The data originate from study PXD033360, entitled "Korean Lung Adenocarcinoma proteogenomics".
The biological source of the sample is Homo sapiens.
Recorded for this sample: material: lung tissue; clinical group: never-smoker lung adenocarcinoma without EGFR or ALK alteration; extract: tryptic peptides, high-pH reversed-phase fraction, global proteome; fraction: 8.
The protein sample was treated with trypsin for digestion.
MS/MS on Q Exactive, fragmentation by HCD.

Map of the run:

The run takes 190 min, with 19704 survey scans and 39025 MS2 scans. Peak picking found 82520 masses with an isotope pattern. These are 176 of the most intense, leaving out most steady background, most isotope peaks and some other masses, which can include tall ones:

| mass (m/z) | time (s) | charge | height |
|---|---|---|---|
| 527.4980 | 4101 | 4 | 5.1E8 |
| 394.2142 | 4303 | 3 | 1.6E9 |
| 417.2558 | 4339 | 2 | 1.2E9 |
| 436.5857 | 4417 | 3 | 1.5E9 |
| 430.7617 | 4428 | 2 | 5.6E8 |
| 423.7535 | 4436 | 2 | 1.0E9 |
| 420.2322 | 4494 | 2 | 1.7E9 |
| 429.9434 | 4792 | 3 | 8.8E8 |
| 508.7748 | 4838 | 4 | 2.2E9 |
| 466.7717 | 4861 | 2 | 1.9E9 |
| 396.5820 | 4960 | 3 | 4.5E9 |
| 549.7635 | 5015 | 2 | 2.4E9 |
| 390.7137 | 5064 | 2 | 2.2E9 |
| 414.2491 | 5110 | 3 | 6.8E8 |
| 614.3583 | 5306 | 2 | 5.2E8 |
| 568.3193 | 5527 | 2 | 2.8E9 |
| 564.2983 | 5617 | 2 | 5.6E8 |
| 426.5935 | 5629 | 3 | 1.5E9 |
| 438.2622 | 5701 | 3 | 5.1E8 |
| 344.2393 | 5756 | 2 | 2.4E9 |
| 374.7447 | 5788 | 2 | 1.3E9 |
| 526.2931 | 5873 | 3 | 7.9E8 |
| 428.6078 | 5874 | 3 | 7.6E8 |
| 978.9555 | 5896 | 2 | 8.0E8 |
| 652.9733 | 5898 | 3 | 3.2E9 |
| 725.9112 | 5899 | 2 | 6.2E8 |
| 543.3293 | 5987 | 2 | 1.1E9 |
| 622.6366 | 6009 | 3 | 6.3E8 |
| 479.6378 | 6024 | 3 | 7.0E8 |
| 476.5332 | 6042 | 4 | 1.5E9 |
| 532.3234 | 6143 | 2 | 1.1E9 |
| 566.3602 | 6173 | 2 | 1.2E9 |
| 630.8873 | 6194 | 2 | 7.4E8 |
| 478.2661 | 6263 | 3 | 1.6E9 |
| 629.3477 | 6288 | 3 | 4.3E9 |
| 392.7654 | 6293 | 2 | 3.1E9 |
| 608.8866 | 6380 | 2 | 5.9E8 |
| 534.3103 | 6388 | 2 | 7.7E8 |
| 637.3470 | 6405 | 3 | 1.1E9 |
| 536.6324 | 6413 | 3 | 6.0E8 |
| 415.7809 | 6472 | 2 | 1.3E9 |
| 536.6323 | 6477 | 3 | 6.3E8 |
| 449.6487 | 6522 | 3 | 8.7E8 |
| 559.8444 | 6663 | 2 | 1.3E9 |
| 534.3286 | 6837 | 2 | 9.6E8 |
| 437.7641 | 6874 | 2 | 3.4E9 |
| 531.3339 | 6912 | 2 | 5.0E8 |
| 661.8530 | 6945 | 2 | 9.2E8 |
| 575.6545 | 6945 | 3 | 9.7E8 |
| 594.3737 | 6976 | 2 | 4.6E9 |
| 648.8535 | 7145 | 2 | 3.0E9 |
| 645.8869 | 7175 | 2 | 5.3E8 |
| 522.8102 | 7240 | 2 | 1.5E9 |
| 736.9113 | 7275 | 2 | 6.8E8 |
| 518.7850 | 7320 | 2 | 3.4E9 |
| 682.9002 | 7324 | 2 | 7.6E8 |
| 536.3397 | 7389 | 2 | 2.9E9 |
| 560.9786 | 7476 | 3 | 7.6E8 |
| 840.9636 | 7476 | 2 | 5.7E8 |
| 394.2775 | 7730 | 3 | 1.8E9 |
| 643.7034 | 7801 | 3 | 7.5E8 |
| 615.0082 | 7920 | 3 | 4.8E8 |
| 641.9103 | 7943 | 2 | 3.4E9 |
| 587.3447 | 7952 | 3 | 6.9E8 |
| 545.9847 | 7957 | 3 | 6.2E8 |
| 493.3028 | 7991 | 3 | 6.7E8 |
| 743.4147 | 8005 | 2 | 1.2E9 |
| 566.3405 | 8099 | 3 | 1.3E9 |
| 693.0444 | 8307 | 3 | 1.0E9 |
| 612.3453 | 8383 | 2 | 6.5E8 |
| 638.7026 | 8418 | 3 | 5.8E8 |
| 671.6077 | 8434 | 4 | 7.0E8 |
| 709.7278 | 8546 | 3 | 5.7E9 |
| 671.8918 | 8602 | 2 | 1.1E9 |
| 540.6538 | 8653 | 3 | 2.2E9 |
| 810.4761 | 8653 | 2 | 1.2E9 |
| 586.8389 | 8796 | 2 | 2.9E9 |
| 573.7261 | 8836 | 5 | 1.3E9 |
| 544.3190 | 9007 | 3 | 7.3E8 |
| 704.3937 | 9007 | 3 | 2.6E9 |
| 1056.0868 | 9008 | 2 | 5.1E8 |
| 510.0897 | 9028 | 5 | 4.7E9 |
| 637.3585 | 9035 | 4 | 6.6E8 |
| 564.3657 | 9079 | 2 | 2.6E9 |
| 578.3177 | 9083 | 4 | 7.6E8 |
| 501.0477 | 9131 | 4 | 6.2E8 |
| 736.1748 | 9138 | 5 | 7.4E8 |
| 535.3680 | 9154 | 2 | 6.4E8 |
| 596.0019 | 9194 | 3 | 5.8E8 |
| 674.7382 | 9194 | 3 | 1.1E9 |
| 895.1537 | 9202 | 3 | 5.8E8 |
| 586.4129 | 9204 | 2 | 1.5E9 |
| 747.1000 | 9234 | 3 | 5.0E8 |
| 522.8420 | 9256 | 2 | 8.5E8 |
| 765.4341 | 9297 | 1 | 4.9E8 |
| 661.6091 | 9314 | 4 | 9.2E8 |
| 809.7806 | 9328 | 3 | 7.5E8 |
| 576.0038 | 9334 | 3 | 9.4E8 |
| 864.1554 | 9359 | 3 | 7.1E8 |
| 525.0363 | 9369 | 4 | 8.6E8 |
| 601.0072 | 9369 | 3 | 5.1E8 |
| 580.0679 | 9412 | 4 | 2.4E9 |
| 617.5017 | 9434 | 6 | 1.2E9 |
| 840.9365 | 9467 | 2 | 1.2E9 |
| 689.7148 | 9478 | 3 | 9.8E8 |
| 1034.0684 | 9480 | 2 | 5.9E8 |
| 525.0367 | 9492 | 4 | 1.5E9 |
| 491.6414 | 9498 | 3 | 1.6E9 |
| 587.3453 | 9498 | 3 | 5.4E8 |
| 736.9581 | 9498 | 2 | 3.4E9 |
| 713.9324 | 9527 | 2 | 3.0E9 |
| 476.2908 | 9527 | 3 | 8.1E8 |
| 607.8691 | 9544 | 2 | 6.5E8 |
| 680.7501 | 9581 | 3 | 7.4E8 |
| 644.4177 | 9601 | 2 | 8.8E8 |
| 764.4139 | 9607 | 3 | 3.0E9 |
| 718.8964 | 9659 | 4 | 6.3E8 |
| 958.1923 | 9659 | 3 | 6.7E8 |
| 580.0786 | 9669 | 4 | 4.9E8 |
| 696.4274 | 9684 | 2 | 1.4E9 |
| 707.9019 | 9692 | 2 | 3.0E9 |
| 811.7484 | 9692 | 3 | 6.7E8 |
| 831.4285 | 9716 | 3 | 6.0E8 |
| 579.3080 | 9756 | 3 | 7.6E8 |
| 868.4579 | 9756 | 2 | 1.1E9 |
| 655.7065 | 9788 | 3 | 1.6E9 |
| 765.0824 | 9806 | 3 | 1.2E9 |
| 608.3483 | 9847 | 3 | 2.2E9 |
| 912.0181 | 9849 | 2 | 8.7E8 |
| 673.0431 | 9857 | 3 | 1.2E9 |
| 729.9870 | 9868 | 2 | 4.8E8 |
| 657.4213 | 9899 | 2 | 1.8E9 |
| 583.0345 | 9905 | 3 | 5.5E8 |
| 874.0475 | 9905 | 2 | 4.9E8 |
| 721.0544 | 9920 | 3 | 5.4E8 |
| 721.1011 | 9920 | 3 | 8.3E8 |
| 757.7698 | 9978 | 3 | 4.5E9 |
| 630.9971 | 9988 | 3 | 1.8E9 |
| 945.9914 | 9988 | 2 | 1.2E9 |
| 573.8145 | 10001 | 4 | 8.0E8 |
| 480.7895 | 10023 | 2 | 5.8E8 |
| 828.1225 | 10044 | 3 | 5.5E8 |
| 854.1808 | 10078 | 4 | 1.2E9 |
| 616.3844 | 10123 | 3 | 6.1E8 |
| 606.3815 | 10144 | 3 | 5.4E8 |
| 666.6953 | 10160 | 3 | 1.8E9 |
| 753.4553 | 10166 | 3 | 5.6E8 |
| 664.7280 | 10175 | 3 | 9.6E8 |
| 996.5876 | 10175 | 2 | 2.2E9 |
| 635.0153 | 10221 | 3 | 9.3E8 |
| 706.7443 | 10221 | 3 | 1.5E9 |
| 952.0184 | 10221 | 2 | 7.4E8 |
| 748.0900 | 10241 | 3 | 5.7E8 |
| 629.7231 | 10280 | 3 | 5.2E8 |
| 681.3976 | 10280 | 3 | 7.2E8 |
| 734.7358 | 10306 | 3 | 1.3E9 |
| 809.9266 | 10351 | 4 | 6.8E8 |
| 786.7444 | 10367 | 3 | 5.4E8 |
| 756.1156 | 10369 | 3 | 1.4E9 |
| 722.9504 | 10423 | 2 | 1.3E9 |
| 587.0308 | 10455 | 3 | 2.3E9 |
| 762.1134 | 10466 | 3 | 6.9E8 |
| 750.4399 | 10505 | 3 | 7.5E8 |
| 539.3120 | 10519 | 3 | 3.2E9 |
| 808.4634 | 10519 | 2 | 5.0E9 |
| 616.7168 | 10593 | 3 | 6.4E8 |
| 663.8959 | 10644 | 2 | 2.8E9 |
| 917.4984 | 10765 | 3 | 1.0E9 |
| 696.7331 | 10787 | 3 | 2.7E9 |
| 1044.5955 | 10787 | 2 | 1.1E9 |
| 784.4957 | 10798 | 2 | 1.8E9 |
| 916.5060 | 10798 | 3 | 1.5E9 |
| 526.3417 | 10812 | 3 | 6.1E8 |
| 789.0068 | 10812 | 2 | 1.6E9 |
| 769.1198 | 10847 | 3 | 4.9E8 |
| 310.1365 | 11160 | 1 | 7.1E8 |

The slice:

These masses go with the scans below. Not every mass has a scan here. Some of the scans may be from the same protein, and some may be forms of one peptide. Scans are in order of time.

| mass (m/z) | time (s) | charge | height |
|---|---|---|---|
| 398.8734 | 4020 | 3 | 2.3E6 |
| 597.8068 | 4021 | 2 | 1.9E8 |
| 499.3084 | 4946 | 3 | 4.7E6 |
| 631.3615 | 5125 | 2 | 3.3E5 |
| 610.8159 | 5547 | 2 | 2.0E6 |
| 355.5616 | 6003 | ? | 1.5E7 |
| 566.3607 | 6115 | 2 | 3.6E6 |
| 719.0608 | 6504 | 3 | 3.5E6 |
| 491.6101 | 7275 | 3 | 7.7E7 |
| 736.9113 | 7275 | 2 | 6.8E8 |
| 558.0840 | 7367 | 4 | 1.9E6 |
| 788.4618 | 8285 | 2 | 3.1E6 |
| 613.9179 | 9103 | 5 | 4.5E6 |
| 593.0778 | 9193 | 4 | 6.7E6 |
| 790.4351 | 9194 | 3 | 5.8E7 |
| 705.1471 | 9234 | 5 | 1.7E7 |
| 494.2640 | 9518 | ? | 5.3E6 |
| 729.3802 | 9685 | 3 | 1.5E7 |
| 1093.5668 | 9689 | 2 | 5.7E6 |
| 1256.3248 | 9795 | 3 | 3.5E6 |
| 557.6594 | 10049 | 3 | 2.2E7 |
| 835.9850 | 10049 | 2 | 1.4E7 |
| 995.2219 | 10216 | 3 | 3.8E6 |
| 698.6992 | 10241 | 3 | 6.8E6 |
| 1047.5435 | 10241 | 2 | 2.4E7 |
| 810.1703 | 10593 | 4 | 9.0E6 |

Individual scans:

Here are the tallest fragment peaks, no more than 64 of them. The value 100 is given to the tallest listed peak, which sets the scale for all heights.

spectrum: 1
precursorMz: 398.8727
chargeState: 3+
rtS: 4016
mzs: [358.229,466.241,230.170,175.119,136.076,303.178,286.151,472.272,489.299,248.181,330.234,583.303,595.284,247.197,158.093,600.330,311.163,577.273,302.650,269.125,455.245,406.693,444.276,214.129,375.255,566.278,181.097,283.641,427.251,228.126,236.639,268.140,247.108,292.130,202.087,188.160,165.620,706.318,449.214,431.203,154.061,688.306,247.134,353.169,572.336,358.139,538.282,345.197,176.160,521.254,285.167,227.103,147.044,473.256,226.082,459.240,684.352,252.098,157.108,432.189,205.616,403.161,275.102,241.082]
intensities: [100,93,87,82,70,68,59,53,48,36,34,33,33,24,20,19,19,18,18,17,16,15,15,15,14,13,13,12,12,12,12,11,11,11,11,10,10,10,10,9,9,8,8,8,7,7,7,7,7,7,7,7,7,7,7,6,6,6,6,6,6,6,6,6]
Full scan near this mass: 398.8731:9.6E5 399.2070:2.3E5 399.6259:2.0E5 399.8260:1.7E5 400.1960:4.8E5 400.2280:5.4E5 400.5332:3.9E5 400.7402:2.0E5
Annotation: 358.229 (b1+), 466.241 (y3+), 230.170 (intact tag), 175.119 (y1+), 136.076 (immonium Y), 303.178 (y2+), 286.151 (y2-NH3+), 472.272 (b2+), 330.234 (a1+), 583.303 (b3-NH3+), 595.284 (y4+), 158.093 (y1-NH3+), 600.330 (b3+), 577.273 (y4-H2O+), 455.245 (b2-NH3+), 444.276 (a2+), 292.130 (internal-YQ), 706.318 (y5-NH3+), 449.214 (y3-NH3+), 353.169 (y5-H2O++), 572.336 (a3+), 285.167 (y2-H2O+), 157.108 (y1-H2O+)
Proposed peptide: [TMT6plex]-QNQEYQR, probability 99%
From: Keratin, type I cytoskeletal 19 (KRT19, P08727) (or a close relative)

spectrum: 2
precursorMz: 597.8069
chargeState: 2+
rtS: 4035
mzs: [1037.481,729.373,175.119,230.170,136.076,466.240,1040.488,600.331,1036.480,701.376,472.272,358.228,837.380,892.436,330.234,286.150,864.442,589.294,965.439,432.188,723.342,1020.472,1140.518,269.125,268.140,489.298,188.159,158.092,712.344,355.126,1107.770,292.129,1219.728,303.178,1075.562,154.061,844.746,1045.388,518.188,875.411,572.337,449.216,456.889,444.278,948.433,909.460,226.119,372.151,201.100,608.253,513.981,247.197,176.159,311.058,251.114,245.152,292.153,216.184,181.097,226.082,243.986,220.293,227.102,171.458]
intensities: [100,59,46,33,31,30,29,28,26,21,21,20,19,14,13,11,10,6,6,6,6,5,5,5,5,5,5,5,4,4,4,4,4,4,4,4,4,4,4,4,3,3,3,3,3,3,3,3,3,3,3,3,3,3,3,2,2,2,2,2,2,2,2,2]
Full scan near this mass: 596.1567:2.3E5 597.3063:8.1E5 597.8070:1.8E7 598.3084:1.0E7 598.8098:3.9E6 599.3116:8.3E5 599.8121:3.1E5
The same neutral mass as scan 1, at another charge and at about the same time. Recurring here: scan 1's b1+, b2+, b3+, y1+, y2+ and y3+.
Annotation: 729.373 (b4+), 175.119 (y1+), 230.170 (intact tag), 136.076 (immonium Y), 466.240 (y3+), 600.331 (b3+), 701.376 (a4+), 472.272 (b2+), 358.228 (b1+), 837.380 (y6+), 892.436 (b5+), 330.234 (a1+), 286.150 (y2-NH3+), 864.442 (a5+), 589.294 (precursor-NH3++), 723.342 (y5+), 158.092 (y1-NH3+), 712.344 (b4-NH3+), 292.129 (internal-YQ), 303.178 (y2+), 875.411 (b5-NH3+), 572.337 (a3+), 449.216 (y3-NH3+), 444.278 (a2+), 372.151 (internal-NQE)
Proposed peptide: [TMT6plex]-QNQEYQR, probability 99%
From: Keratin, type I cytoskeletal 19 (KRT19, P08727) (or a close relative)

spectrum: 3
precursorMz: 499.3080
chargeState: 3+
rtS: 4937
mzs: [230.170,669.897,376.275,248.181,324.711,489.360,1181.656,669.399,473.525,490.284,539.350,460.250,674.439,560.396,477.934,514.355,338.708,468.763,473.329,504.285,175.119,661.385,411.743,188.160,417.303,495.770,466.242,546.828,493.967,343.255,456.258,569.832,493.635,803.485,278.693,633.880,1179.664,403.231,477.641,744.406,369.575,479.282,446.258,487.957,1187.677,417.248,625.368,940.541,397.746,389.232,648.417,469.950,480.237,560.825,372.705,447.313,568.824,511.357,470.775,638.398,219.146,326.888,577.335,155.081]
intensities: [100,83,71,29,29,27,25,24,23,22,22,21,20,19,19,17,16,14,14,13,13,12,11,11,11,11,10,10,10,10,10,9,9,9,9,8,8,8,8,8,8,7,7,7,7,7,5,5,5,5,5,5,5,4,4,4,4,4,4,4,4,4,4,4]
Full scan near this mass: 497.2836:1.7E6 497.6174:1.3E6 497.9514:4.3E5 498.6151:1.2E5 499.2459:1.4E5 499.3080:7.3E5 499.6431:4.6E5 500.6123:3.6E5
Annotation: 230.170 (intact tag), 376.275 (y1+), 489.360 (y2+), 539.350 (b3-NH3+), 460.250 (b6-NH3++), 674.439 (y4+), 560.396 (y3+), 338.708 (b4-NH3++), 468.763 (b6++), 504.285 (b7++), 411.743 (b5++), 495.770 (b7-NH3++), 493.967 (precursor-NH3+++ isotope), 343.255 (b1+), 493.635 (precursor-NH3+++), 803.485 (y5+), 278.693 (b3++), 403.231 (b5-NH3++), 940.541 (y6+), 560.825 (b8++), 568.824 (y8-NH3++), 470.775 (y6++), 577.335 (y8++)
Proposed peptide: [TMT6plex]-LGRHENAIK[TMT6plex], probability 99%
From: Calpain-1 catalytic subunit (CAPN1, P07384)

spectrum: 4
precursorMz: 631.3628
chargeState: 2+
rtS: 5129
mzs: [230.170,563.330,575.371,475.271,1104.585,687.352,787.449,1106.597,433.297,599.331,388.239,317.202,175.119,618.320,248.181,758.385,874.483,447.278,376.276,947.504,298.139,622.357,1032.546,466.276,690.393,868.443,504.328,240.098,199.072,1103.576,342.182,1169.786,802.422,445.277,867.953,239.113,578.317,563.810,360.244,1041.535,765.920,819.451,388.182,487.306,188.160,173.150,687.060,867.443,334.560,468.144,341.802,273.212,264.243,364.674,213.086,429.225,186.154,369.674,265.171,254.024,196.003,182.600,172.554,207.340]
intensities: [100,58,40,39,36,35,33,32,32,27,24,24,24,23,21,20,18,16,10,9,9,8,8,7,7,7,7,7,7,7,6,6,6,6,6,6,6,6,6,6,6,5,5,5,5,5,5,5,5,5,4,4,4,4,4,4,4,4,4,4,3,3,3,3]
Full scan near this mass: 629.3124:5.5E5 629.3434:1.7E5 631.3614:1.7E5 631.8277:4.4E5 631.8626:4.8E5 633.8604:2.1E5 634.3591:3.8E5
Annotation: 230.170 (intact tag), 575.371 (y4+), 475.271 (b3+), 687.352 (b5+), 787.449 (y6+), 433.297 (y2+), 388.239 (b2+), 317.202 (b1+), 758.385 (b6+), 874.483 (y7+), 447.278 (a3+), 376.276 (y1+), 622.357 (precursor-H2O++), 690.393 (y5+), 868.443 (b8-H2O+), 504.328 (y3+), 360.244 (a2+), 487.306 (y3-NH3+)
Proposed peptide: [TMT6plex]-SASPDAAGK[TMT6plex], probability 99%
From: Ankyrin-3 (ANK3, Q12955)

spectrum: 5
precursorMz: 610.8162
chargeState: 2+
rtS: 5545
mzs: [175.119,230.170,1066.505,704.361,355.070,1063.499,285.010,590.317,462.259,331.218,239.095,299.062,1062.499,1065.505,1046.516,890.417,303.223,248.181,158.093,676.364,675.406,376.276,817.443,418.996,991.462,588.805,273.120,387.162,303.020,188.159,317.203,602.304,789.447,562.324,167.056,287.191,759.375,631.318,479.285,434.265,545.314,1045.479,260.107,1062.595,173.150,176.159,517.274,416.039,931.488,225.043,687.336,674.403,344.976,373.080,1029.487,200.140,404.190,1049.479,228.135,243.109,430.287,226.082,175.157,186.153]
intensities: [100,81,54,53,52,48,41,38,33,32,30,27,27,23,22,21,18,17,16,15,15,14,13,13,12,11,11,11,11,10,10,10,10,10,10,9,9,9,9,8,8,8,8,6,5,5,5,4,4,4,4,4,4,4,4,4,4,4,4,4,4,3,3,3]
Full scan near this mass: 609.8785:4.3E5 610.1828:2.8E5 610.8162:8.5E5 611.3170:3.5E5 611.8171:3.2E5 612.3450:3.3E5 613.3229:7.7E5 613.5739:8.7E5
Annotation: 175.119 (y1+), 230.170 (intact tag), 704.361 (b4+), 590.317 (b3+), 462.259 (b2+), 331.218 (b1+), 1046.516 (b7+), 890.417 (y7+), 303.223 (a1+), 158.093 (y1-NH3+), 676.364 (a4+), 817.443 (b5+), 273.120 (y2-NH3+), 387.162 (y3-NH3+), 602.304 (precursor-NH3++), 789.447 (a5+), 562.324 (a3+), 759.375 (y6+), 631.318 (y5+), 434.265 (a2+), 260.107 (internal-MQ), 517.274 (y4+), 931.488 (b6+), 687.336 (b4-NH3+), 1029.487 (b7-NH3+), 200.140 (internal-NL-CO), 404.190 (y3+), 228.135 (internal-NL), 243.109 (internal-QN)
Proposed peptide: [TMT6plex]-TMQNLNDR, probability 99%
From: Keratin, type I cytoskeletal 19 (KRT19, P08727) (or a close relative)

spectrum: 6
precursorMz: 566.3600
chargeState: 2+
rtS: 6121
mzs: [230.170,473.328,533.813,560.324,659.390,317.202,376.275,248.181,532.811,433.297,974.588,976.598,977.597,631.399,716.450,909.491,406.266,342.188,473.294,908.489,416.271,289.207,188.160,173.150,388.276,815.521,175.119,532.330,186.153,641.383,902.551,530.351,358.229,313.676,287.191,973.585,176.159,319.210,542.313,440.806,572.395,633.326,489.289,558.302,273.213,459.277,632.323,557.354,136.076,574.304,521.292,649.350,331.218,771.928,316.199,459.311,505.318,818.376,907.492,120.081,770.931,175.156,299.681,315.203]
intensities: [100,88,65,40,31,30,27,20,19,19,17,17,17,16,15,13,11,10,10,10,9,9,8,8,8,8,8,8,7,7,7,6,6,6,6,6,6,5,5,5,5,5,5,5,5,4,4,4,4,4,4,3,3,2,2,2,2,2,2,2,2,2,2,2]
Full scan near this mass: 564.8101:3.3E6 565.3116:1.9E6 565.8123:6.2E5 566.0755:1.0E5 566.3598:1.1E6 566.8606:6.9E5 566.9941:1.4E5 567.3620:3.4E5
Annotation: 230.170 (intact tag), 473.328 (y2+), 560.324 (b4+), 659.390 (b5+), 317.202 (b1+), 376.275 (y1+), 631.399 (a5+), 716.450 (y5+), 473.294 (b3+), 416.271 (b2+), 289.207 (a1+), 388.276 (a2+), 815.521 (y6+), 532.330 (a4+), 641.383 (b5-H2O+), 542.313 (b4-H2O+), 572.395 (y3+), 557.354 (precursor-H2O++)
Proposed peptide: [TMT6plex]-SVGSVPK[TMT6plex], probability 99%
From: Cytospin-A (SPECC1L, Q69YQ0)

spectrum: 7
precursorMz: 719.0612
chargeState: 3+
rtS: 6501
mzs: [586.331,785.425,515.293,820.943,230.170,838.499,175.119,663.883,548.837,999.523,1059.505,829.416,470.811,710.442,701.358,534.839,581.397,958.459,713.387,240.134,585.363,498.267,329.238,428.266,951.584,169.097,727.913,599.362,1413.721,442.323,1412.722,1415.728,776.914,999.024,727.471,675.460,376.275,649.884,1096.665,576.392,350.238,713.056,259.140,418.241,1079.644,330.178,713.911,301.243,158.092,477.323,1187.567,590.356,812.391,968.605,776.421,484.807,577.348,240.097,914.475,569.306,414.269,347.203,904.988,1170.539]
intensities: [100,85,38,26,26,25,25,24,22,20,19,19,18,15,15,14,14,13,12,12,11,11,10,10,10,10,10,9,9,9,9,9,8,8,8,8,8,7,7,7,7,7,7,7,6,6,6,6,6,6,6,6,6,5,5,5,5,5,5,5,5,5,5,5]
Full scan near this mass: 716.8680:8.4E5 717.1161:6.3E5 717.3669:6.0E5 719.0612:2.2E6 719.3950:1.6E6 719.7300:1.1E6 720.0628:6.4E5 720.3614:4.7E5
Annotation: 586.331 (y6+), 785.425 (b11++), 515.293 (y5+), 820.943 (b12++), 230.170 (intact tag), 838.499 (b5-NH3+), 175.119 (y1+), 663.883 (b9++), 548.837 (b7++), 1059.505 (y10+), 829.416 (y8+), 710.442 (b4-NH3+), 701.358 (y7+), 581.397 (b3-NH3+), 958.459 (y9+), 713.387 (precursor-NH3+++), 240.134 (internal-APA), 498.267 (y5-NH3+), 329.238 (b1+), 428.266 (b5++), 951.584 (b6-NH3+), 169.097 (internal-AP), 727.913 (b10++), 599.362 (b8++), 442.323 (b2+), 776.914 (b11-NH3++), 727.471 (b4+), 1096.665 (b7+), 713.056 (precursor-H2O+++), 259.140 (y2-NH3+), 418.241 (y4+), 1079.644 (b7-NH3+), 330.178 (y3-NH3+), 301.243 (a1+), 158.092 (y1-NH3+), 1187.567 (y11+), 590.356 (b8-H2O++), 812.391 (y8-NH3+), 968.605 (b6+), 776.421 (b11-H2O++), 484.807 (b6++), 569.306 (y6-NH3+), 347.203 (y3+), 904.988 (b14++), 1170.539 (y11-NH3+)
Proposed peptide: [TMT6plex]-VLREQLQTEQDAPAATR, probability 99%
From: E3 ubiquitin-protein ligase RNF170 (RNF170, Q96K19)

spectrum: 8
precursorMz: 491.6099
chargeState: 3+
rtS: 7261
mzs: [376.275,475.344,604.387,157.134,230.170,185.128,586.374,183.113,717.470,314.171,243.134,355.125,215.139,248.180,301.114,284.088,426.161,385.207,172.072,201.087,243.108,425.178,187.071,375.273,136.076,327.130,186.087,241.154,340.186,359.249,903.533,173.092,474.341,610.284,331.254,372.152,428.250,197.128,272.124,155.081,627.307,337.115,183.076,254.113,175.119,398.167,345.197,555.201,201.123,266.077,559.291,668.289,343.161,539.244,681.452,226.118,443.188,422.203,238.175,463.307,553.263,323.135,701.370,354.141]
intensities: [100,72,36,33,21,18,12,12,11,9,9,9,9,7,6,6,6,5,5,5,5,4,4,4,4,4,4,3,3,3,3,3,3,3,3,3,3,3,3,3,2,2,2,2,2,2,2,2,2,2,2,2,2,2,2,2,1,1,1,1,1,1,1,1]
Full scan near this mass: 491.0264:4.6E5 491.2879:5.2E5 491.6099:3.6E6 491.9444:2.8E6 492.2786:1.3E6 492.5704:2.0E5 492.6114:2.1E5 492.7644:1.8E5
Annotation: 376.275 (y1+), 475.344 (y2+), 604.387 (y3+), 157.134 (a2+), 230.170 (intact tag), 185.128 (b2+), 586.374 (y3-H2O+), 717.470 (y4+), 314.171 (b3+), 243.134 (internal-LE), 215.139 (internal-LE-CO), 301.114 (internal-NGE), 385.207 (b4+), 172.072 (internal-NG), 201.087 (internal-EA), 243.108 (internal-ANG), 187.071 (internal-GE), 186.087 (internal-AN), 359.249 (y1-NH3+), 903.533 (y6+), 173.092 (internal-EA-CO), 610.284 (b7-NH3+), 372.152 (internal-ANGE), 272.124 (internal-EAA), 627.307 (b7+), 183.076 (internal-EA-H2O), 254.113 (internal-EAA-H2O), 238.175 (y2++), 553.263 (b6-NH3+)
Proposed peptide: ALEAANGELEVK[TMT6plex], probability 99%
From: Keratin, type I cytoskeletal 19 (KRT19, P08727) (or a close relative)

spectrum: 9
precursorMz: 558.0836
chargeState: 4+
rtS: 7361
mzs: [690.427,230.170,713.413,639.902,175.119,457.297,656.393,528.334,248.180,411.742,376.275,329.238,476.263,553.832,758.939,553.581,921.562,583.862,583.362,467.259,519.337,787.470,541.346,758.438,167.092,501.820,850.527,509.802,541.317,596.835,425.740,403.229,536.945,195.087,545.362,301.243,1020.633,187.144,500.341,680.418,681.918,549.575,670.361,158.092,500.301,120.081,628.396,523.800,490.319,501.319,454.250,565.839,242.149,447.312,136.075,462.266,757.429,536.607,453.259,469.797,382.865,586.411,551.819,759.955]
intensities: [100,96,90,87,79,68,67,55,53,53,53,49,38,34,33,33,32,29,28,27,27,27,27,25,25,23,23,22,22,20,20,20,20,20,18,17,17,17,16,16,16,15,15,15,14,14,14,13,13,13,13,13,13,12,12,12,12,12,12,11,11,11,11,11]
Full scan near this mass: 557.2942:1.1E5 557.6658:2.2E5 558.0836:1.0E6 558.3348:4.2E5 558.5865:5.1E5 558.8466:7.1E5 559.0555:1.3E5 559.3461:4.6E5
Annotation: 690.427 (y13++), 230.170 (intact tag), 713.413 (b5+), 639.902 (y12++), 175.119 (y1+), 457.297 (b2+), 656.393 (b4+), 528.334 (b3+), 329.238 (b1+), 476.263 (b7++), 553.832 (precursor-NH3++++), 553.581 (precursor-H2O++++), 921.562 (y9-NH3+), 583.862 (y11++ isotope), 583.362 (y11++), 467.259 (b7-H2O++), 519.337 (y10++), 787.470 (y15++), 541.346 (y5+), 167.092 (internal-GH-CO), 850.527 (y8-NH3+), 596.835 (b9++), 425.740 (b6++), 195.087 (internal-GH), 301.243 (a1+), 1020.633 (y10-NH3+), 500.341 (a3+), 680.418 (y6-NH3+), 681.918 (y13-NH3++), 158.092 (y1-NH3+), 628.396 (a4+), 523.800 (b8-H2O++), 242.149 (internal-LQ), 469.797 (y9++)
Proposed peptide: [TMT6plex]-VQAQGHTLQVAGLRGPVLR, probability 99%
From: Aldehyde dehydrogenase family 16 member A1 (ALDH16A1, Q8IZ83)

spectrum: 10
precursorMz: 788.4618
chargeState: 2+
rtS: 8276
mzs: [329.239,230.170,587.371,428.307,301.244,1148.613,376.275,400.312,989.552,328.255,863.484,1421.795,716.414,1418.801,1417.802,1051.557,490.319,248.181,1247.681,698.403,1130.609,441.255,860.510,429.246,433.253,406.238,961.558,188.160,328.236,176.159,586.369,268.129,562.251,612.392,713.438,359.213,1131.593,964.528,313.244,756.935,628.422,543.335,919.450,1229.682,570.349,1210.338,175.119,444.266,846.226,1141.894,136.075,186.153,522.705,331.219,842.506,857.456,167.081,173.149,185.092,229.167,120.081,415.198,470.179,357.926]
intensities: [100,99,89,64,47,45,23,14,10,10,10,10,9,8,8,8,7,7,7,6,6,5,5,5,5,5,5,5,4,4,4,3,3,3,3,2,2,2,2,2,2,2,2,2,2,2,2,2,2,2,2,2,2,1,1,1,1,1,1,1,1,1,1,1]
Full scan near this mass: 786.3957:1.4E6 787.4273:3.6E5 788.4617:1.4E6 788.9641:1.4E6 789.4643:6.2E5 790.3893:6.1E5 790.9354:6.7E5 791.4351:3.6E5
Annotation: 329.239 (b1+), 230.170 (intact tag), 587.371 (y3+), 428.307 (b2+), 301.244 (a1+), 1148.613 (y8+), 376.275 (y1+), 400.312 (a2+), 989.552 (b7+), 863.484 (y5+), 716.414 (y4+), 1051.557 (y7+), 490.319 (y2+), 1247.681 (y9+), 698.403 (y4-H2O+), 1130.609 (y8-H2O+), 860.510 (b6+), 961.558 (a7+), 562.251 (internal-PSTFE), 612.392 (b4+), 713.438 (b5+), 1131.593 (y8-NH3+), 964.528 (y6+), 1229.682 (y9-H2O+), 570.349 (y3-NH3+), 842.506 (b6-H2O+), 167.081 (internal-PS-H2O), 185.092 (internal-PS), 120.081 (immonium F)
Proposed peptide: [TMT6plex]-VVPSTFEPNK[TMT6plex], probability 99%
From: Calpain-1 catalytic subunit (CAPN1, P07384)

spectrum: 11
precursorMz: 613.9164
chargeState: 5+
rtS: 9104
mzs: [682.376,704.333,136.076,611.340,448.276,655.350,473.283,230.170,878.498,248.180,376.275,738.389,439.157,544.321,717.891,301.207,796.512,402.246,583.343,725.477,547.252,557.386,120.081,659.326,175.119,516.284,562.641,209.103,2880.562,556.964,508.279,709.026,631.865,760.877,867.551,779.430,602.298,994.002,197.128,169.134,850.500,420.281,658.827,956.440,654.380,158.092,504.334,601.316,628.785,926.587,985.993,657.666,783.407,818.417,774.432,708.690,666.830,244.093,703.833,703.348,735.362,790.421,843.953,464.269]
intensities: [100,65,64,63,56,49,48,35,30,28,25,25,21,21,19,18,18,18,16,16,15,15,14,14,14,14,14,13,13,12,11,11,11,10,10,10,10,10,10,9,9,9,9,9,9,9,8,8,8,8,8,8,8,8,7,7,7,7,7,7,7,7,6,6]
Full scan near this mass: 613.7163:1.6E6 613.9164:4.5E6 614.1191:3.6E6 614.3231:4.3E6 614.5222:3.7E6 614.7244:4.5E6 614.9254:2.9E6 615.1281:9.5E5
Annotation: 682.376 (b4+), 136.076 (immonium Y), 611.340 (b3+), 448.276 (b2+), 655.350 (y7-NH3+), 473.283 (y5+), 230.170 (intact tag), 878.498 (b6+), 439.157 (internal-HADD), 544.321 (y6+), 301.207 (b1+), 402.246 (y4+), 583.343 (a3+), 120.081 (immonium F), 659.326 (b10++ isotope), 175.119 (y1+), 209.103 (internal-HA), 508.279 (b7++), 779.430 (b5+), 197.128 (internal-PV), 169.134 (internal-PV-CO), 850.500 (a6+), 420.281 (a2+), 658.827 (b10++), 654.380 (a4+), 158.092 (y1-NH3+), 601.316 (b9++), 985.993 (b16++), 657.666 (b16+++)
Proposed peptide: [TMT6plex]-AFYAPVHADDLREGAQYLM[Oxidation]QAAGLGR, probability 99%
From: Solute carrier family 12 member 2 (SLC12A2, P55011)

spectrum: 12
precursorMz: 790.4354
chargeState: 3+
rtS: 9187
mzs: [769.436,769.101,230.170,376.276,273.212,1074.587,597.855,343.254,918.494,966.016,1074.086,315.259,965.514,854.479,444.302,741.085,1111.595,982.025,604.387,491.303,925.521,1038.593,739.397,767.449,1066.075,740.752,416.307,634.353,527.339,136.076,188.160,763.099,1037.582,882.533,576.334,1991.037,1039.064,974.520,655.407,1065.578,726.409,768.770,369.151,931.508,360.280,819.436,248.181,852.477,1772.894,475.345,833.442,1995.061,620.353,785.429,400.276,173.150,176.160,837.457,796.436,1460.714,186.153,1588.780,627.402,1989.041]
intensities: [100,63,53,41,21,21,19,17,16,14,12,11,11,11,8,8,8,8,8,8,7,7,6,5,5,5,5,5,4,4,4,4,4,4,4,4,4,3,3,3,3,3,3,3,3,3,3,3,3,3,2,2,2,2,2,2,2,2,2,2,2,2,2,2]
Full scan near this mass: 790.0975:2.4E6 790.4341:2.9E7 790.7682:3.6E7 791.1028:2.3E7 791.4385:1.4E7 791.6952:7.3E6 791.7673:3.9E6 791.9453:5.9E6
Annotation: 769.436 (b5-CH4SO+), 769.101 (precursor-CH4SO+++), 230.170 (intact tag), 376.276 (y1+), 597.855 (y8++), 343.254 (b1+), 315.259 (a1+), 854.479 (y5+), 444.302 (b2+), 1111.595 (b8-CH4SO+), 604.387 (y3+), 491.303 (y2+), 925.521 (y6+), 1038.593 (y7+), 767.449 (y4+), 416.307 (a2+), 527.339 (b3-CH4SO+), 136.076 (immonium Y), 833.442 (b5+), 837.457 (y5-NH3+)
Proposed peptide: [TMT6plex]-LTM[Oxidation]QNLNDRLASYLDK[TMT6plex], probability 60%; else [TMT6plex]-ITM[Oxidation]QNLNDRLASYLDK[TMT6plex], probability 35%
Leucine and isoleucine cannot be told apart here.
From: Keratin, type I cytoskeletal 19 (KRT19, P08727) (or a close relative)

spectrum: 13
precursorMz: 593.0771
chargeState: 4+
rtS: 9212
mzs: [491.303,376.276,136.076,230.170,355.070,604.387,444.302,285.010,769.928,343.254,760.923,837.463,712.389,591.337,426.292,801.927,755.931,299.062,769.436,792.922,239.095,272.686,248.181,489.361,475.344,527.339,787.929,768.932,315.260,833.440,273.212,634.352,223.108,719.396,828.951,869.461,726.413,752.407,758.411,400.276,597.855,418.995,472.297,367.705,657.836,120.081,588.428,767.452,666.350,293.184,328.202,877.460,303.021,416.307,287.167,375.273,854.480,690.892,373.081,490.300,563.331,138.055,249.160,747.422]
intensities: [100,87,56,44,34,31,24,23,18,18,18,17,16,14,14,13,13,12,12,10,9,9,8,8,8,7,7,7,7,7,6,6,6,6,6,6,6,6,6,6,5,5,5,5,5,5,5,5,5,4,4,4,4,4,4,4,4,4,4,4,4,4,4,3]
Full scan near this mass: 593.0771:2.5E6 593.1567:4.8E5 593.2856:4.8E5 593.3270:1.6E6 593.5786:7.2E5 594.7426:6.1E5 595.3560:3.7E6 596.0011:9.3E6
Annotation: 491.303 (y2+), 376.276 (y1+), 136.076 (immonium Y), 230.170 (intact tag), 604.387 (y3+), 444.302 (b2+), 343.254 (b1+), 837.463 (y5-NH3+), 712.389 (y10++), 591.337 (b3+), 426.292 (b2-H2O+), 801.927 (b12++), 769.436 (b5-CH4SO+), 792.922 (b12-H2O++), 527.339 (b3-CH4SO+), 768.932 (y11++), 315.260 (a1+), 833.440 (b5+), 719.396 (b4+), 758.411 (b11++), 597.855 (y8++), 657.836 (b9-NH3++), 767.452 (y4+), 666.350 (b9++), 416.307 (a2+), 854.480 (y5+)
Proposed peptide: [TMT6plex]-LTM[Oxidation]QNLNDRLASYLDK[TMT6plex], probability 60%; else [TMT6plex]-ITM[Oxidation]QNLNDRLASYLDK[TMT6plex], probability 35%
Leucine and isoleucine cannot be told apart here.
From: Keratin, type I cytoskeletal 19 (KRT19, P08727) (or a close relative)

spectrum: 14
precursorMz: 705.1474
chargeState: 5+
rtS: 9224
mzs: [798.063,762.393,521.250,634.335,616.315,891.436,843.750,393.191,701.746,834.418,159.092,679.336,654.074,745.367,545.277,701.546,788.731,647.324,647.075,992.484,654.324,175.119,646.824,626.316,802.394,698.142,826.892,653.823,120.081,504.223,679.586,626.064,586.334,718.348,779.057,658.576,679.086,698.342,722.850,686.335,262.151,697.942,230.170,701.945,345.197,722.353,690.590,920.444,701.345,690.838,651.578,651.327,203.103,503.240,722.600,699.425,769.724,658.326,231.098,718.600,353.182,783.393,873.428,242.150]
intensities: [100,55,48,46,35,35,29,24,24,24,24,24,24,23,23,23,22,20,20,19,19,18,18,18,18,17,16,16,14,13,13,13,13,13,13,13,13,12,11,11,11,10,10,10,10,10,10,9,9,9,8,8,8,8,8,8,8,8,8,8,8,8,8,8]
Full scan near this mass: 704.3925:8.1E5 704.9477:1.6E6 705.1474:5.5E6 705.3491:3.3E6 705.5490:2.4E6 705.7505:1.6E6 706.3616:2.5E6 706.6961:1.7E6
Annotation: 798.063 (b19+++), 762.393 (y6+), 521.250 (y4+), 634.335 (y5+), 616.315 (b4+), 891.436 (y7+), 843.750 (b20+++), 393.191 (y3+), 701.746 (precursor-NH3^5 isotope), 159.092 (immonium W), 679.336 (b15+++), 745.367 (y6-NH3+), 545.277 (b3+), 701.546 (precursor-NH3^5), 647.324 (b9++), 992.484 (y8+), 175.119 (y1+), 802.394 (b5+), 826.892 (b12++), 120.081 (immonium F), 504.223 (y4-NH3+), 779.057 (b18+++), 262.151 (y2+), 230.170 (intact tag), 701.945 (precursor-NH3^5 2nd isotope), 345.197 (b1+), 722.353 (b16+++), 920.444 (b22+++), 701.345 (precursor-H2O^5), 203.103 (internal-TE-CO), 503.240 (y4-H2O+), 231.098 (internal-TE), 873.428 (y7-H2O+), 242.150 (internal-QL)
Proposed peptide: [TMT6plex]-DAEAWFTSRTEELNREVAGHTEQLQMSR at M+1, probability 95%
From: Keratin, type I cytoskeletal 19 (KRT19, P08727) (or a close relative)

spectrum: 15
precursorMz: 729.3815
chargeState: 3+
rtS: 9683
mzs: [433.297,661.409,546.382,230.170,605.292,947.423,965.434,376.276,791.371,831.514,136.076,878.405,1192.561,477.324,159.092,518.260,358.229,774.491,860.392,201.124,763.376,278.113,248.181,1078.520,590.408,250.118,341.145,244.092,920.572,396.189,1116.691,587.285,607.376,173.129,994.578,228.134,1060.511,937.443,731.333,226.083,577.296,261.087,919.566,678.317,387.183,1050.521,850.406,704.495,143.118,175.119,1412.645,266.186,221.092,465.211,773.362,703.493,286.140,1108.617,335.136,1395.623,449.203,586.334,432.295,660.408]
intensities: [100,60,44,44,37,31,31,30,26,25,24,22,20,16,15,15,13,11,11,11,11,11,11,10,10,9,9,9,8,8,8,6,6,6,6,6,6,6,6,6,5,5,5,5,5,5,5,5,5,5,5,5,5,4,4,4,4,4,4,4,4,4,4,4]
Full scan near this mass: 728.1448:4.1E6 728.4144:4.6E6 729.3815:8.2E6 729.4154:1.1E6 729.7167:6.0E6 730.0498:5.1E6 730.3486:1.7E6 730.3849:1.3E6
Annotation: 433.297 (y2+), 661.409 (y4+), 546.382 (y3+), 230.170 (intact tag), 605.292 (b3+), 947.423 (b6-H2O+), 965.434 (b6+), 376.276 (y1+), 791.371 (b4+), 831.514 (y6+), 136.076 (immonium Y), 878.405 (b5+), 1192.561 (b8+), 159.092 (immonium W), 518.260 (b2+), 358.229 (b1+), 774.491 (y5+), 860.392 (b5-H2O+), 201.124 (internal-SL), 763.376 (a4+), 278.113 (internal-NY), 1078.520 (b7+), 250.118 (internal-NY-CO), 587.285 (b3-H2O+), 173.129 (internal-SL-CO), 994.578 (y7+), 228.134 (internal-LN), 1060.511 (b7-H2O+), 937.443 (a6+), 577.296 (a3+), 1050.521 (a7+), 850.406 (a5+), 1412.645 (b10+), 221.092 (internal-YG), 773.362 (b4-H2O+), 286.140 (internal-GID), 1108.617 (y8+), 335.136 (internal-NYG), 1395.623 (b10-NH3+), 449.203 (internal-YGID)
Proposed peptide: [TMT6plex]-QC[Carbamidomethyl]SWSSLNYGIDLGK[TMT6plex], probability 99%
From: Collagen triple helix repeat-containing protein 1 (CTHRC1, Q96CG8)

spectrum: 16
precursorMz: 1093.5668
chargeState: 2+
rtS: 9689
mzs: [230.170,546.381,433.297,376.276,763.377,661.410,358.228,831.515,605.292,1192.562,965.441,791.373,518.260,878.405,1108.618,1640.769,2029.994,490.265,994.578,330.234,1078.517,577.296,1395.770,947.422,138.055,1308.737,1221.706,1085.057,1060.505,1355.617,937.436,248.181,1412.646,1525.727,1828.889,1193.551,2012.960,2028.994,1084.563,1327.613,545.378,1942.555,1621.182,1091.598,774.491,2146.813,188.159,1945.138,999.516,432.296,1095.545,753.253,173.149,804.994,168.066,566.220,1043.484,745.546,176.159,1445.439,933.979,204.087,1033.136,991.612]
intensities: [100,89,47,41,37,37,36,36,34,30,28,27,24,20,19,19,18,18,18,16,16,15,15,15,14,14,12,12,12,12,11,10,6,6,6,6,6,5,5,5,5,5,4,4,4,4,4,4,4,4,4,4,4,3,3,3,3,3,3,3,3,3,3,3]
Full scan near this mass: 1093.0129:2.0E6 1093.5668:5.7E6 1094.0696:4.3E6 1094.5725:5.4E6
Same neutral mass as scan 15, in a different charge state and at about the same time. Recurring here: scan 15's y1+, y2+, y3+, y4+, y5+, y6+, y7+ and y8+.
Annotation: 230.170 (intact tag), 546.381 (y3+), 433.297 (y2+), 376.276 (y1+), 763.377 (a4+), 661.410 (y4+), 358.228 (b1+), 831.515 (y6+), 605.292 (b3+), 1192.562 (b8+), 965.441 (b6+), 791.373 (b4+), 518.260 (b2+), 878.405 (b5+), 1108.618 (y8+), 1640.769 (b12+), 490.265 (a2+), 994.578 (y7+), 330.234 (a1+), 1078.517 (b7+), 577.296 (a3+), 1395.770 (y11+), 947.422 (b6-H2O+), 1308.737 (y10+), 1221.706 (y9+), 1085.057 (precursor-NH3++), 1060.505 (b7-H2O+), 1355.617 (b9+), 937.436 (a6+), 1412.646 (b10+), 1525.727 (b11+), 1084.563 (precursor-H2O++), 1091.598 (y8-NH3+), 774.491 (y5+)
Proposed peptide: [TMT6plex]-QC[Carbamidomethyl]SWSSLNYGIDLGK[TMT6plex], probability 99%
From: Collagen triple helix repeat-containing protein 1 (CTHRC1, Q96CG8)

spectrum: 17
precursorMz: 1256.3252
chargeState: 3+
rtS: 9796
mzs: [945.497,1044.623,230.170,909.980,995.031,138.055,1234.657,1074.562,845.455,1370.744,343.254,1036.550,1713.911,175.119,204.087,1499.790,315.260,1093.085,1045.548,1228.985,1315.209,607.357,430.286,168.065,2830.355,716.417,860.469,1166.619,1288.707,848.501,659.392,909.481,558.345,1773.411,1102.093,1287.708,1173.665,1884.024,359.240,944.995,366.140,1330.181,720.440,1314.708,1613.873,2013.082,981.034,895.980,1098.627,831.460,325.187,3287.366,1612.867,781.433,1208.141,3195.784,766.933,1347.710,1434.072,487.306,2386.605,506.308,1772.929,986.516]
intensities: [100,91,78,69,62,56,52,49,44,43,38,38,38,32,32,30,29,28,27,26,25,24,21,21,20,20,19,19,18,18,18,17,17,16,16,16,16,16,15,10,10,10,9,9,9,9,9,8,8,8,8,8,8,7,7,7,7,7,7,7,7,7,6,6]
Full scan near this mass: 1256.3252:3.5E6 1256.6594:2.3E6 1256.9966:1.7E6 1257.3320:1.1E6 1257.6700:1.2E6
Annotation: 945.497 (b13++), 1044.623 (y9+), 230.170 (intact tag), 909.980 (b12++), 995.031 (b14++), 1234.657 (precursor-CH4SO+++), 1074.562 (b8+), 845.455 (b11++), 1370.744 (y12-CH4SO+), 343.254 (b1+), 1036.550 (b15-H2O++), 1713.911 (y15-CH4SO+), 175.119 (y1+), 1499.790 (y13-CH4SO+), 315.260 (a1+), 1093.085 (b16-H2O++), 1045.548 (b15++), 607.357 (y5+), 430.286 (b2+), 716.417 (b9++), 860.469 (b6+), 1166.619 (b17++), 1288.707 (y11+ isotope), 848.501 (y7+), 659.392 (b4+), 558.345 (b3+), 1102.093 (b16++), 1287.708 (y11+), 1173.665 (y10+), 1884.024 (y17-CH4SO+), 359.240 (y3+), 720.440 (y6+), 1613.873 (y14-CH4SO+ isotope), 325.187 (internal-PVQ), 1612.867 (y14-CH4SO+), 487.306 (internal-K[TMT6plex]E), 506.308 (y4+), 986.516 (b14-NH3++)
Proposed peptide: [TMT6plex]-LSQTSNVDK[TMT6plex]EEEAVTIEM[Oxidation]NEPVQLTFALR at M+1, probability 98%
From: Proliferating cell nuclear antigen (PCNA, P12004)

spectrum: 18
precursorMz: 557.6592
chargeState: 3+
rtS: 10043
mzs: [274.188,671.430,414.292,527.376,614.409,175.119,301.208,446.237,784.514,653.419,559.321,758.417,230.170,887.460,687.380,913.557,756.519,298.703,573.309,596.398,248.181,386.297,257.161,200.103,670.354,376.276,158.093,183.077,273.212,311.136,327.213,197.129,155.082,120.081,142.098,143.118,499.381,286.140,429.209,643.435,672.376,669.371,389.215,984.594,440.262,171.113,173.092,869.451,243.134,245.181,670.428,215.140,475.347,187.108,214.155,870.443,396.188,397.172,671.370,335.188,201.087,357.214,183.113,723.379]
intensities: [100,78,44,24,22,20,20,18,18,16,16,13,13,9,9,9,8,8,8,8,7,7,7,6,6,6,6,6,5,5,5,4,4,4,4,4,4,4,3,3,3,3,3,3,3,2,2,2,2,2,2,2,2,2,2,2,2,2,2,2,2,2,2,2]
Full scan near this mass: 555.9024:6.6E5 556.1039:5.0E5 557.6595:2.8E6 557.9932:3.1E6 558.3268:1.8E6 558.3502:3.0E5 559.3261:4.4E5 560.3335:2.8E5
Annotation: 274.188 (y2+), 671.430 (b5+), 414.292 (b2+), 527.376 (b3+), 614.409 (b4+), 175.119 (y1+), 301.208 (b1+), 446.237 (y4+), 784.514 (b6+), 653.419 (b5-H2O+), 559.321 (y5+), 758.417 (y7+), 230.170 (intact tag), 887.460 (y8+), 687.380 (y6+), 913.557 (b7+), 756.519 (a6+), 596.398 (b4-H2O+), 386.297 (a2+), 257.161 (y2-NH3+), 200.103 (internal-AQ), 670.354 (y6-NH3+), 158.093 (y1-NH3+), 183.077 (internal-EA-H2O), 273.212 (a1+), 143.118 (internal-GI-CO), 499.381 (a3+), 286.140 (internal-LGD), 429.209 (y4-NH3+), 643.435 (a5+), 669.371 (y6-H2O+), 389.215 (y3+), 984.594 (b8+), 171.113 (internal-GI), 173.092 (internal-EA-CO), 869.451 (y8-H2O+), 243.134 (internal-IE), 215.140 (internal-IE-CO), 335.188 (y6-H2O++), 201.087 (internal-EA)
Proposed peptide: [TMT6plex]-ALISGIEAQLGDVR, probability 99%
From: Keratin, type I cytoskeletal 19 (KRT19, P08727) (or a close relative)

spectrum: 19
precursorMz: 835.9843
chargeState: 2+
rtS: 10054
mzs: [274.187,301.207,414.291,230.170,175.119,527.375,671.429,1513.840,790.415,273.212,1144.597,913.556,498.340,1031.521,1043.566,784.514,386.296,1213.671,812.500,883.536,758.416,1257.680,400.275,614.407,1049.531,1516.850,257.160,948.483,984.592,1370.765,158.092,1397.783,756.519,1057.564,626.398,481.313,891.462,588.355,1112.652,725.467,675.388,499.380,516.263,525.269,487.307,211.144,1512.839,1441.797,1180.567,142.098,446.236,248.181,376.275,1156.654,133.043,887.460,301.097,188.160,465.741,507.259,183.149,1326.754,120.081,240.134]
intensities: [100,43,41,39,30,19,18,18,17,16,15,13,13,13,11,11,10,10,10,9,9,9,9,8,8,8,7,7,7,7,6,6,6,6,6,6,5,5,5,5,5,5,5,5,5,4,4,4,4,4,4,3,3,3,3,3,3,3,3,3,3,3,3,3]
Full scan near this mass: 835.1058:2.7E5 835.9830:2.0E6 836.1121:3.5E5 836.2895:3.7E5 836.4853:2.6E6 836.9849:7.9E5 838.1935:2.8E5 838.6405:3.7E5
Same neutral mass as scan 18, in a different charge state and at about the same time. Shared peaks include scan 18's b6+, b7+, b8+, y1+, y2+, y4+, y7+ and y8+.
Annotation: 274.187 (y2+), 301.207 (b1+), 414.291 (b2+), 230.170 (intact tag), 175.119 (y1+), 527.375 (b3+), 671.429 (b5+), 273.212 (a1+), 1144.597 (y11+), 913.556 (b7+), 784.514 (b6+), 386.296 (a2+), 758.416 (y7+), 1257.680 (y12+), 614.407 (b4+), 257.160 (y2-NH3+), 984.592 (b8+), 1370.765 (y13+), 158.092 (y1-NH3+), 1397.783 (b12+), 756.519 (a6+), 1057.564 (y10+), 1112.652 (b9+), 499.380 (a3+), 446.236 (y4+), 887.460 (y8+)
Proposed peptide: [TMT6plex]-ALISGIEAQLGDVR, probability 99%
From: Keratin, type I cytoskeletal 19 (KRT19, P08727) (or a close relative)

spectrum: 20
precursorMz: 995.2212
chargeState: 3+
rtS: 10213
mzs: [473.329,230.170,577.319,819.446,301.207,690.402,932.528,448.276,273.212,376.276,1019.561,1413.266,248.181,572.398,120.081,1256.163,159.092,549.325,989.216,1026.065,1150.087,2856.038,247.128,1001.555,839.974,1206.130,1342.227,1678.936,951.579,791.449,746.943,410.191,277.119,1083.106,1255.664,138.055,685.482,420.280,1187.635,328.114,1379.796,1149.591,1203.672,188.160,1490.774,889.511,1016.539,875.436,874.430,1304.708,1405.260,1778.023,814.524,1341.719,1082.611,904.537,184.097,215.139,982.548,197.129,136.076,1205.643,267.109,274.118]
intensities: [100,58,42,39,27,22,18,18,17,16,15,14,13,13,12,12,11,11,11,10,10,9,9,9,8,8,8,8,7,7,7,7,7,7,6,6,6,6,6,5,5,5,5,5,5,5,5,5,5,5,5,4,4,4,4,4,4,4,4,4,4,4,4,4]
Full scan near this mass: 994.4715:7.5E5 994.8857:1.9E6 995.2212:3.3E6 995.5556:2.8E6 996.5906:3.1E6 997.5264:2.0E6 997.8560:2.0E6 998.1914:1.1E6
Annotation: 473.329 (y2+), 230.170 (intact tag), 577.319 (b3+), 819.446 (b5+), 301.207 (b1+), 690.402 (b4+), 932.528 (b6+), 448.276 (b2+), 273.212 (a1+), 376.276 (y1+), 1019.561 (b7+), 572.398 (y3+), 120.081 (immonium F), 1256.163 (b20++ isotope), 159.092 (immonium W), 549.325 (a3+), 989.216 (precursor-NH3+++), 1026.065 (y16++), 1150.087 (b18++ isotope), 1001.555 (b7-H2O+), 839.974 (y13++), 1206.130 (b19++), 1342.227 (y21++ isotope), 1678.936 (y13+), 951.579 (y6+), 791.449 (a5+), 746.943 (y11++), 277.119 (internal-FE), 1083.106 (y17++ isotope), 1255.664 (b20++), 685.482 (y4+), 420.280 (a2+), 1187.635 (b8-H2O+), 1379.796 (y10+), 1149.591 (b18++), 1203.672 (y19++), 1490.774 (b11+), 889.511 (y14++), 1016.539 (b16++), 1304.708 (b9+), 1778.023 (y14+), 814.524 (y5+), 1341.719 (y21++), 1082.611 (y17++), 904.537 (a6+), 215.139 (internal-LT), 982.548 (y15++), 197.129 (internal-VP), 1205.643 (b8+), 267.109 (internal-HE), 274.118 (internal-SW)
Proposed peptide: [TMT6plex]-AFELELSWVGELTNGRHEIVPK[TMT6plex] at M+1, probability 99%
From: Proteasome subunit alpha type-3 (PSMA3, P25788)

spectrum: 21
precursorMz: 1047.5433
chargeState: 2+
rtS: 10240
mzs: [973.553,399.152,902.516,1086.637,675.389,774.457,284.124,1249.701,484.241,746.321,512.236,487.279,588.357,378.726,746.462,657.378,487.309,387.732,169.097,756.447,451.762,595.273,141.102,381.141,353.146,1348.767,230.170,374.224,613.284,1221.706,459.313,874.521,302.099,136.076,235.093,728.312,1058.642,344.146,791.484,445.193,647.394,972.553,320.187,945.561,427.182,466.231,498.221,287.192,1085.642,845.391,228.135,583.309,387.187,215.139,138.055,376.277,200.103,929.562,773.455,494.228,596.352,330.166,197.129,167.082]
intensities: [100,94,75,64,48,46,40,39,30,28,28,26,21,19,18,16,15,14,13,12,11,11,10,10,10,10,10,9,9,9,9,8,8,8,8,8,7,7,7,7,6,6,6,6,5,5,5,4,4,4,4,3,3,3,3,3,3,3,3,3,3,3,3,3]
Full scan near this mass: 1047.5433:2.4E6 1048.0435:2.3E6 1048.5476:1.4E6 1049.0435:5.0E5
Annotation: 973.553 (b8+), 399.152 (internal-PADD), 902.516 (b7+), 1086.637 (b9+), 675.389 (b5+), 774.457 (b6+), 284.124 (internal-PAD), 1249.701 (b10+), 746.321 (y7+), 512.236 (internal-PADDL), 588.357 (b4+), 746.462 (a6+), 657.378 (b5-H2O+), 487.309 (b3+), 169.097 (internal-PA), 756.447 (b6-H2O+), 141.102 (internal-PA-CO), 1348.767 (b11+), 230.170 (intact tag), 374.224 (b2+), 613.284 (internal-PADDLT), 1221.706 (a10+), 459.313 (a3+), 874.521 (a7+), 302.099 (internal-ADD), 136.076 (immonium Y), 235.093 (y2+), 728.312 (y7-H2O+), 1058.642 (a9+), 344.146 (internal-DDL), 445.193 (y4-H2O+), 647.394 (a5+), 945.561 (a8+), 287.192 (b1+), 845.391 (y8+), 228.135 (internal-VQ), 215.139 (internal-IT), 200.103 (internal-QA), 330.166 (y3-H2O+), 197.129 (internal-VP)
Proposed peptide: [TMT6plex]-GSITSVQAIYVPADDLTD, probability 99%
From: ATP synthase F(1) complex subunit beta, mitochondrial (ATP5F1B, P06576)

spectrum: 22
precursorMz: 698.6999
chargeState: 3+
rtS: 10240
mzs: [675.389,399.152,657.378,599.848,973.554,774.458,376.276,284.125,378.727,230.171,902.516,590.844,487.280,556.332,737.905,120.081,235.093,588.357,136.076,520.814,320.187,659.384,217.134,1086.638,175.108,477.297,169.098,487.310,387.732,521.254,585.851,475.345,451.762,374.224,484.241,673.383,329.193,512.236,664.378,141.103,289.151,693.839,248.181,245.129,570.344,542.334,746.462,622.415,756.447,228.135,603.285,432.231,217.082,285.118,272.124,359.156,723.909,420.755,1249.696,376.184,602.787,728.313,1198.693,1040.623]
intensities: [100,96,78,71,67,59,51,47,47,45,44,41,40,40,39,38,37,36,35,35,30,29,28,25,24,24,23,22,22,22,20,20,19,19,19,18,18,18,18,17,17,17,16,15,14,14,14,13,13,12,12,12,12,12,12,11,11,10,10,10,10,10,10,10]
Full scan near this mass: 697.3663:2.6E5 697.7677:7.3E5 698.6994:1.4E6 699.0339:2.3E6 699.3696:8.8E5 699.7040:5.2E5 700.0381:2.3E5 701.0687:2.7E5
The same neutral mass as scan 21, at another charge and at about the same time. The peaks in common include that scan's b4+, b5+, b6+, b7+, b8+, b9+, b10+ and y2+.
Annotation: 675.389 (b5+), 399.152 (internal-PADD), 657.378 (b5-H2O+), 973.554 (b8+), 774.458 (b6+), 284.125 (internal-PAD), 230.171 (intact tag), 902.516 (b7+), 235.093 (y2+), 588.357 (b4+), 136.076 (immonium Y), 1086.638 (b9+), 487.310 (b3+), 374.224 (b2+), 512.236 (internal-PADDL), 570.344 (b4-H2O+), 746.462 (a6+), 756.447 (b6-H2O+), 217.082 (y2-H2O+), 1249.696 (b10+), 728.313 (y7-H2O+)
Proposed peptide: [TMT6plex]-GSITSVQAIYVPADDLTD, probability 99%
From: ATP synthase F(1) complex subunit beta, mitochondrial (ATP5F1B, P06576)

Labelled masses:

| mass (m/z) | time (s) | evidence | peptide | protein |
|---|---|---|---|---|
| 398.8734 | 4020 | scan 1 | [TMT6plex]-QNQEYQR | KRT19 (or a close relative) |
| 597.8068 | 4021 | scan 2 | [TMT6plex]-QNQEYQR | KRT19 (or a close relative) |
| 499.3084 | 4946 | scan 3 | [TMT6plex]-LGRHENAIK[TMT6plex] | CAPN1 |
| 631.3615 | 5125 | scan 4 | [TMT6plex]-SASPDAAGK[TMT6plex] | ANK3 |
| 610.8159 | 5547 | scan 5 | [TMT6plex]-TMQNLNDR | KRT19 (or a close relative) |
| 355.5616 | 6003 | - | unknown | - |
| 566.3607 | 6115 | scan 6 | [TMT6plex]-SVGSVPK[TMT6plex] | SPECC1L |
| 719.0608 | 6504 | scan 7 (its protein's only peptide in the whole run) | [TMT6plex]-VLREQLQTEQDAPAATR | RNF170 (rests on one peptide) |
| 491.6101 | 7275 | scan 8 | ALEAANGELEVK[TMT6plex] | KRT19 (or a close relative) |
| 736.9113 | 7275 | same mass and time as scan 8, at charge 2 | ALEAANGELEVK[TMT6plex] | KRT19 (or a close relative) |
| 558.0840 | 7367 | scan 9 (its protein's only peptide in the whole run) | [TMT6plex]-VQAQGHTLQVAGLRGPVLR | ALDH16A1 (rests on one peptide) |
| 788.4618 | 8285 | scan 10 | [TMT6plex]-VVPSTFEPNK[TMT6plex] | CAPN1 |
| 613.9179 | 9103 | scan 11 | [TMT6plex]-AFYAPVHADDLREGAQYLM[Oxidation]QAAGLGR | SLC12A2 |
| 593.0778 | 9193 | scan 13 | [TMT6plex]-LTM[Oxidation]QNLNDRLASYLDK[TMT6plex] (I or L uncertain) | KRT19 (or a close relative) |
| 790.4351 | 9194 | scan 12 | [TMT6plex]-LTM[Oxidation]QNLNDRLASYLDK[TMT6plex] (I or L uncertain) | KRT19 (or a close relative) |
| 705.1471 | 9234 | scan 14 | [TMT6plex]-DAEAWFTSRTEELNREVAGHTEQLQMSR at M+1 | KRT19 (or a close relative) |
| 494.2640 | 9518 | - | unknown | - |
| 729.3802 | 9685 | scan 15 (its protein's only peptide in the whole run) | [TMT6plex]-QC[Carbamidomethyl]SWSSLNYGIDLGK[TMT6plex] | CTHRC1 (rests on one peptide) |
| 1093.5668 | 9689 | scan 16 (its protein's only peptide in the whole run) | [TMT6plex]-QC[Carbamidomethyl]SWSSLNYGIDLGK[TMT6plex] | CTHRC1 (rests on one peptide) |
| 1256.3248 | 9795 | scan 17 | [TMT6plex]-LSQTSNVDK[TMT6plex]EEEAVTIEM[Oxidation]NEPVQLTFALR at M+1 | PCNA |
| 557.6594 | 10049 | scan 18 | [TMT6plex]-ALISGIEAQLGDVR | KRT19 (or a close relative) |
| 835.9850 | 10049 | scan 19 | [TMT6plex]-ALISGIEAQLGDVR | KRT19 (or a close relative) |
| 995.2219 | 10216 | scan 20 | [TMT6plex]-AFELELSWVGELTNGRHEIVPK[TMT6plex] at M+1 | PSMA3 |
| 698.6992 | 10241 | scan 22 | [TMT6plex]-GSITSVQAIYVPADDLTD | ATP5F1B |
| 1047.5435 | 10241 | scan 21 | [TMT6plex]-GSITSVQAIYVPADDLTD | ATP5F1B |
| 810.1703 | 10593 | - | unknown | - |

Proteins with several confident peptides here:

- Scans 1, 2, 5, 8, 12, 13, 14, 18 and 19: 6 peptides of Keratin, type I cytoskeletal 19 (KRT19, P08727). These scans cover residues 82-97, 100-111, 266-293, 340-353 and 359-365 of its 400 residues. 2 of the peptides could also come from a close relative.
- Scans 3 and 10: 2 peptides of Calpain-1 catalytic subunit (CAPN1, P07384). These scans cover residues 28-36 and 496-505 of its 714 residues.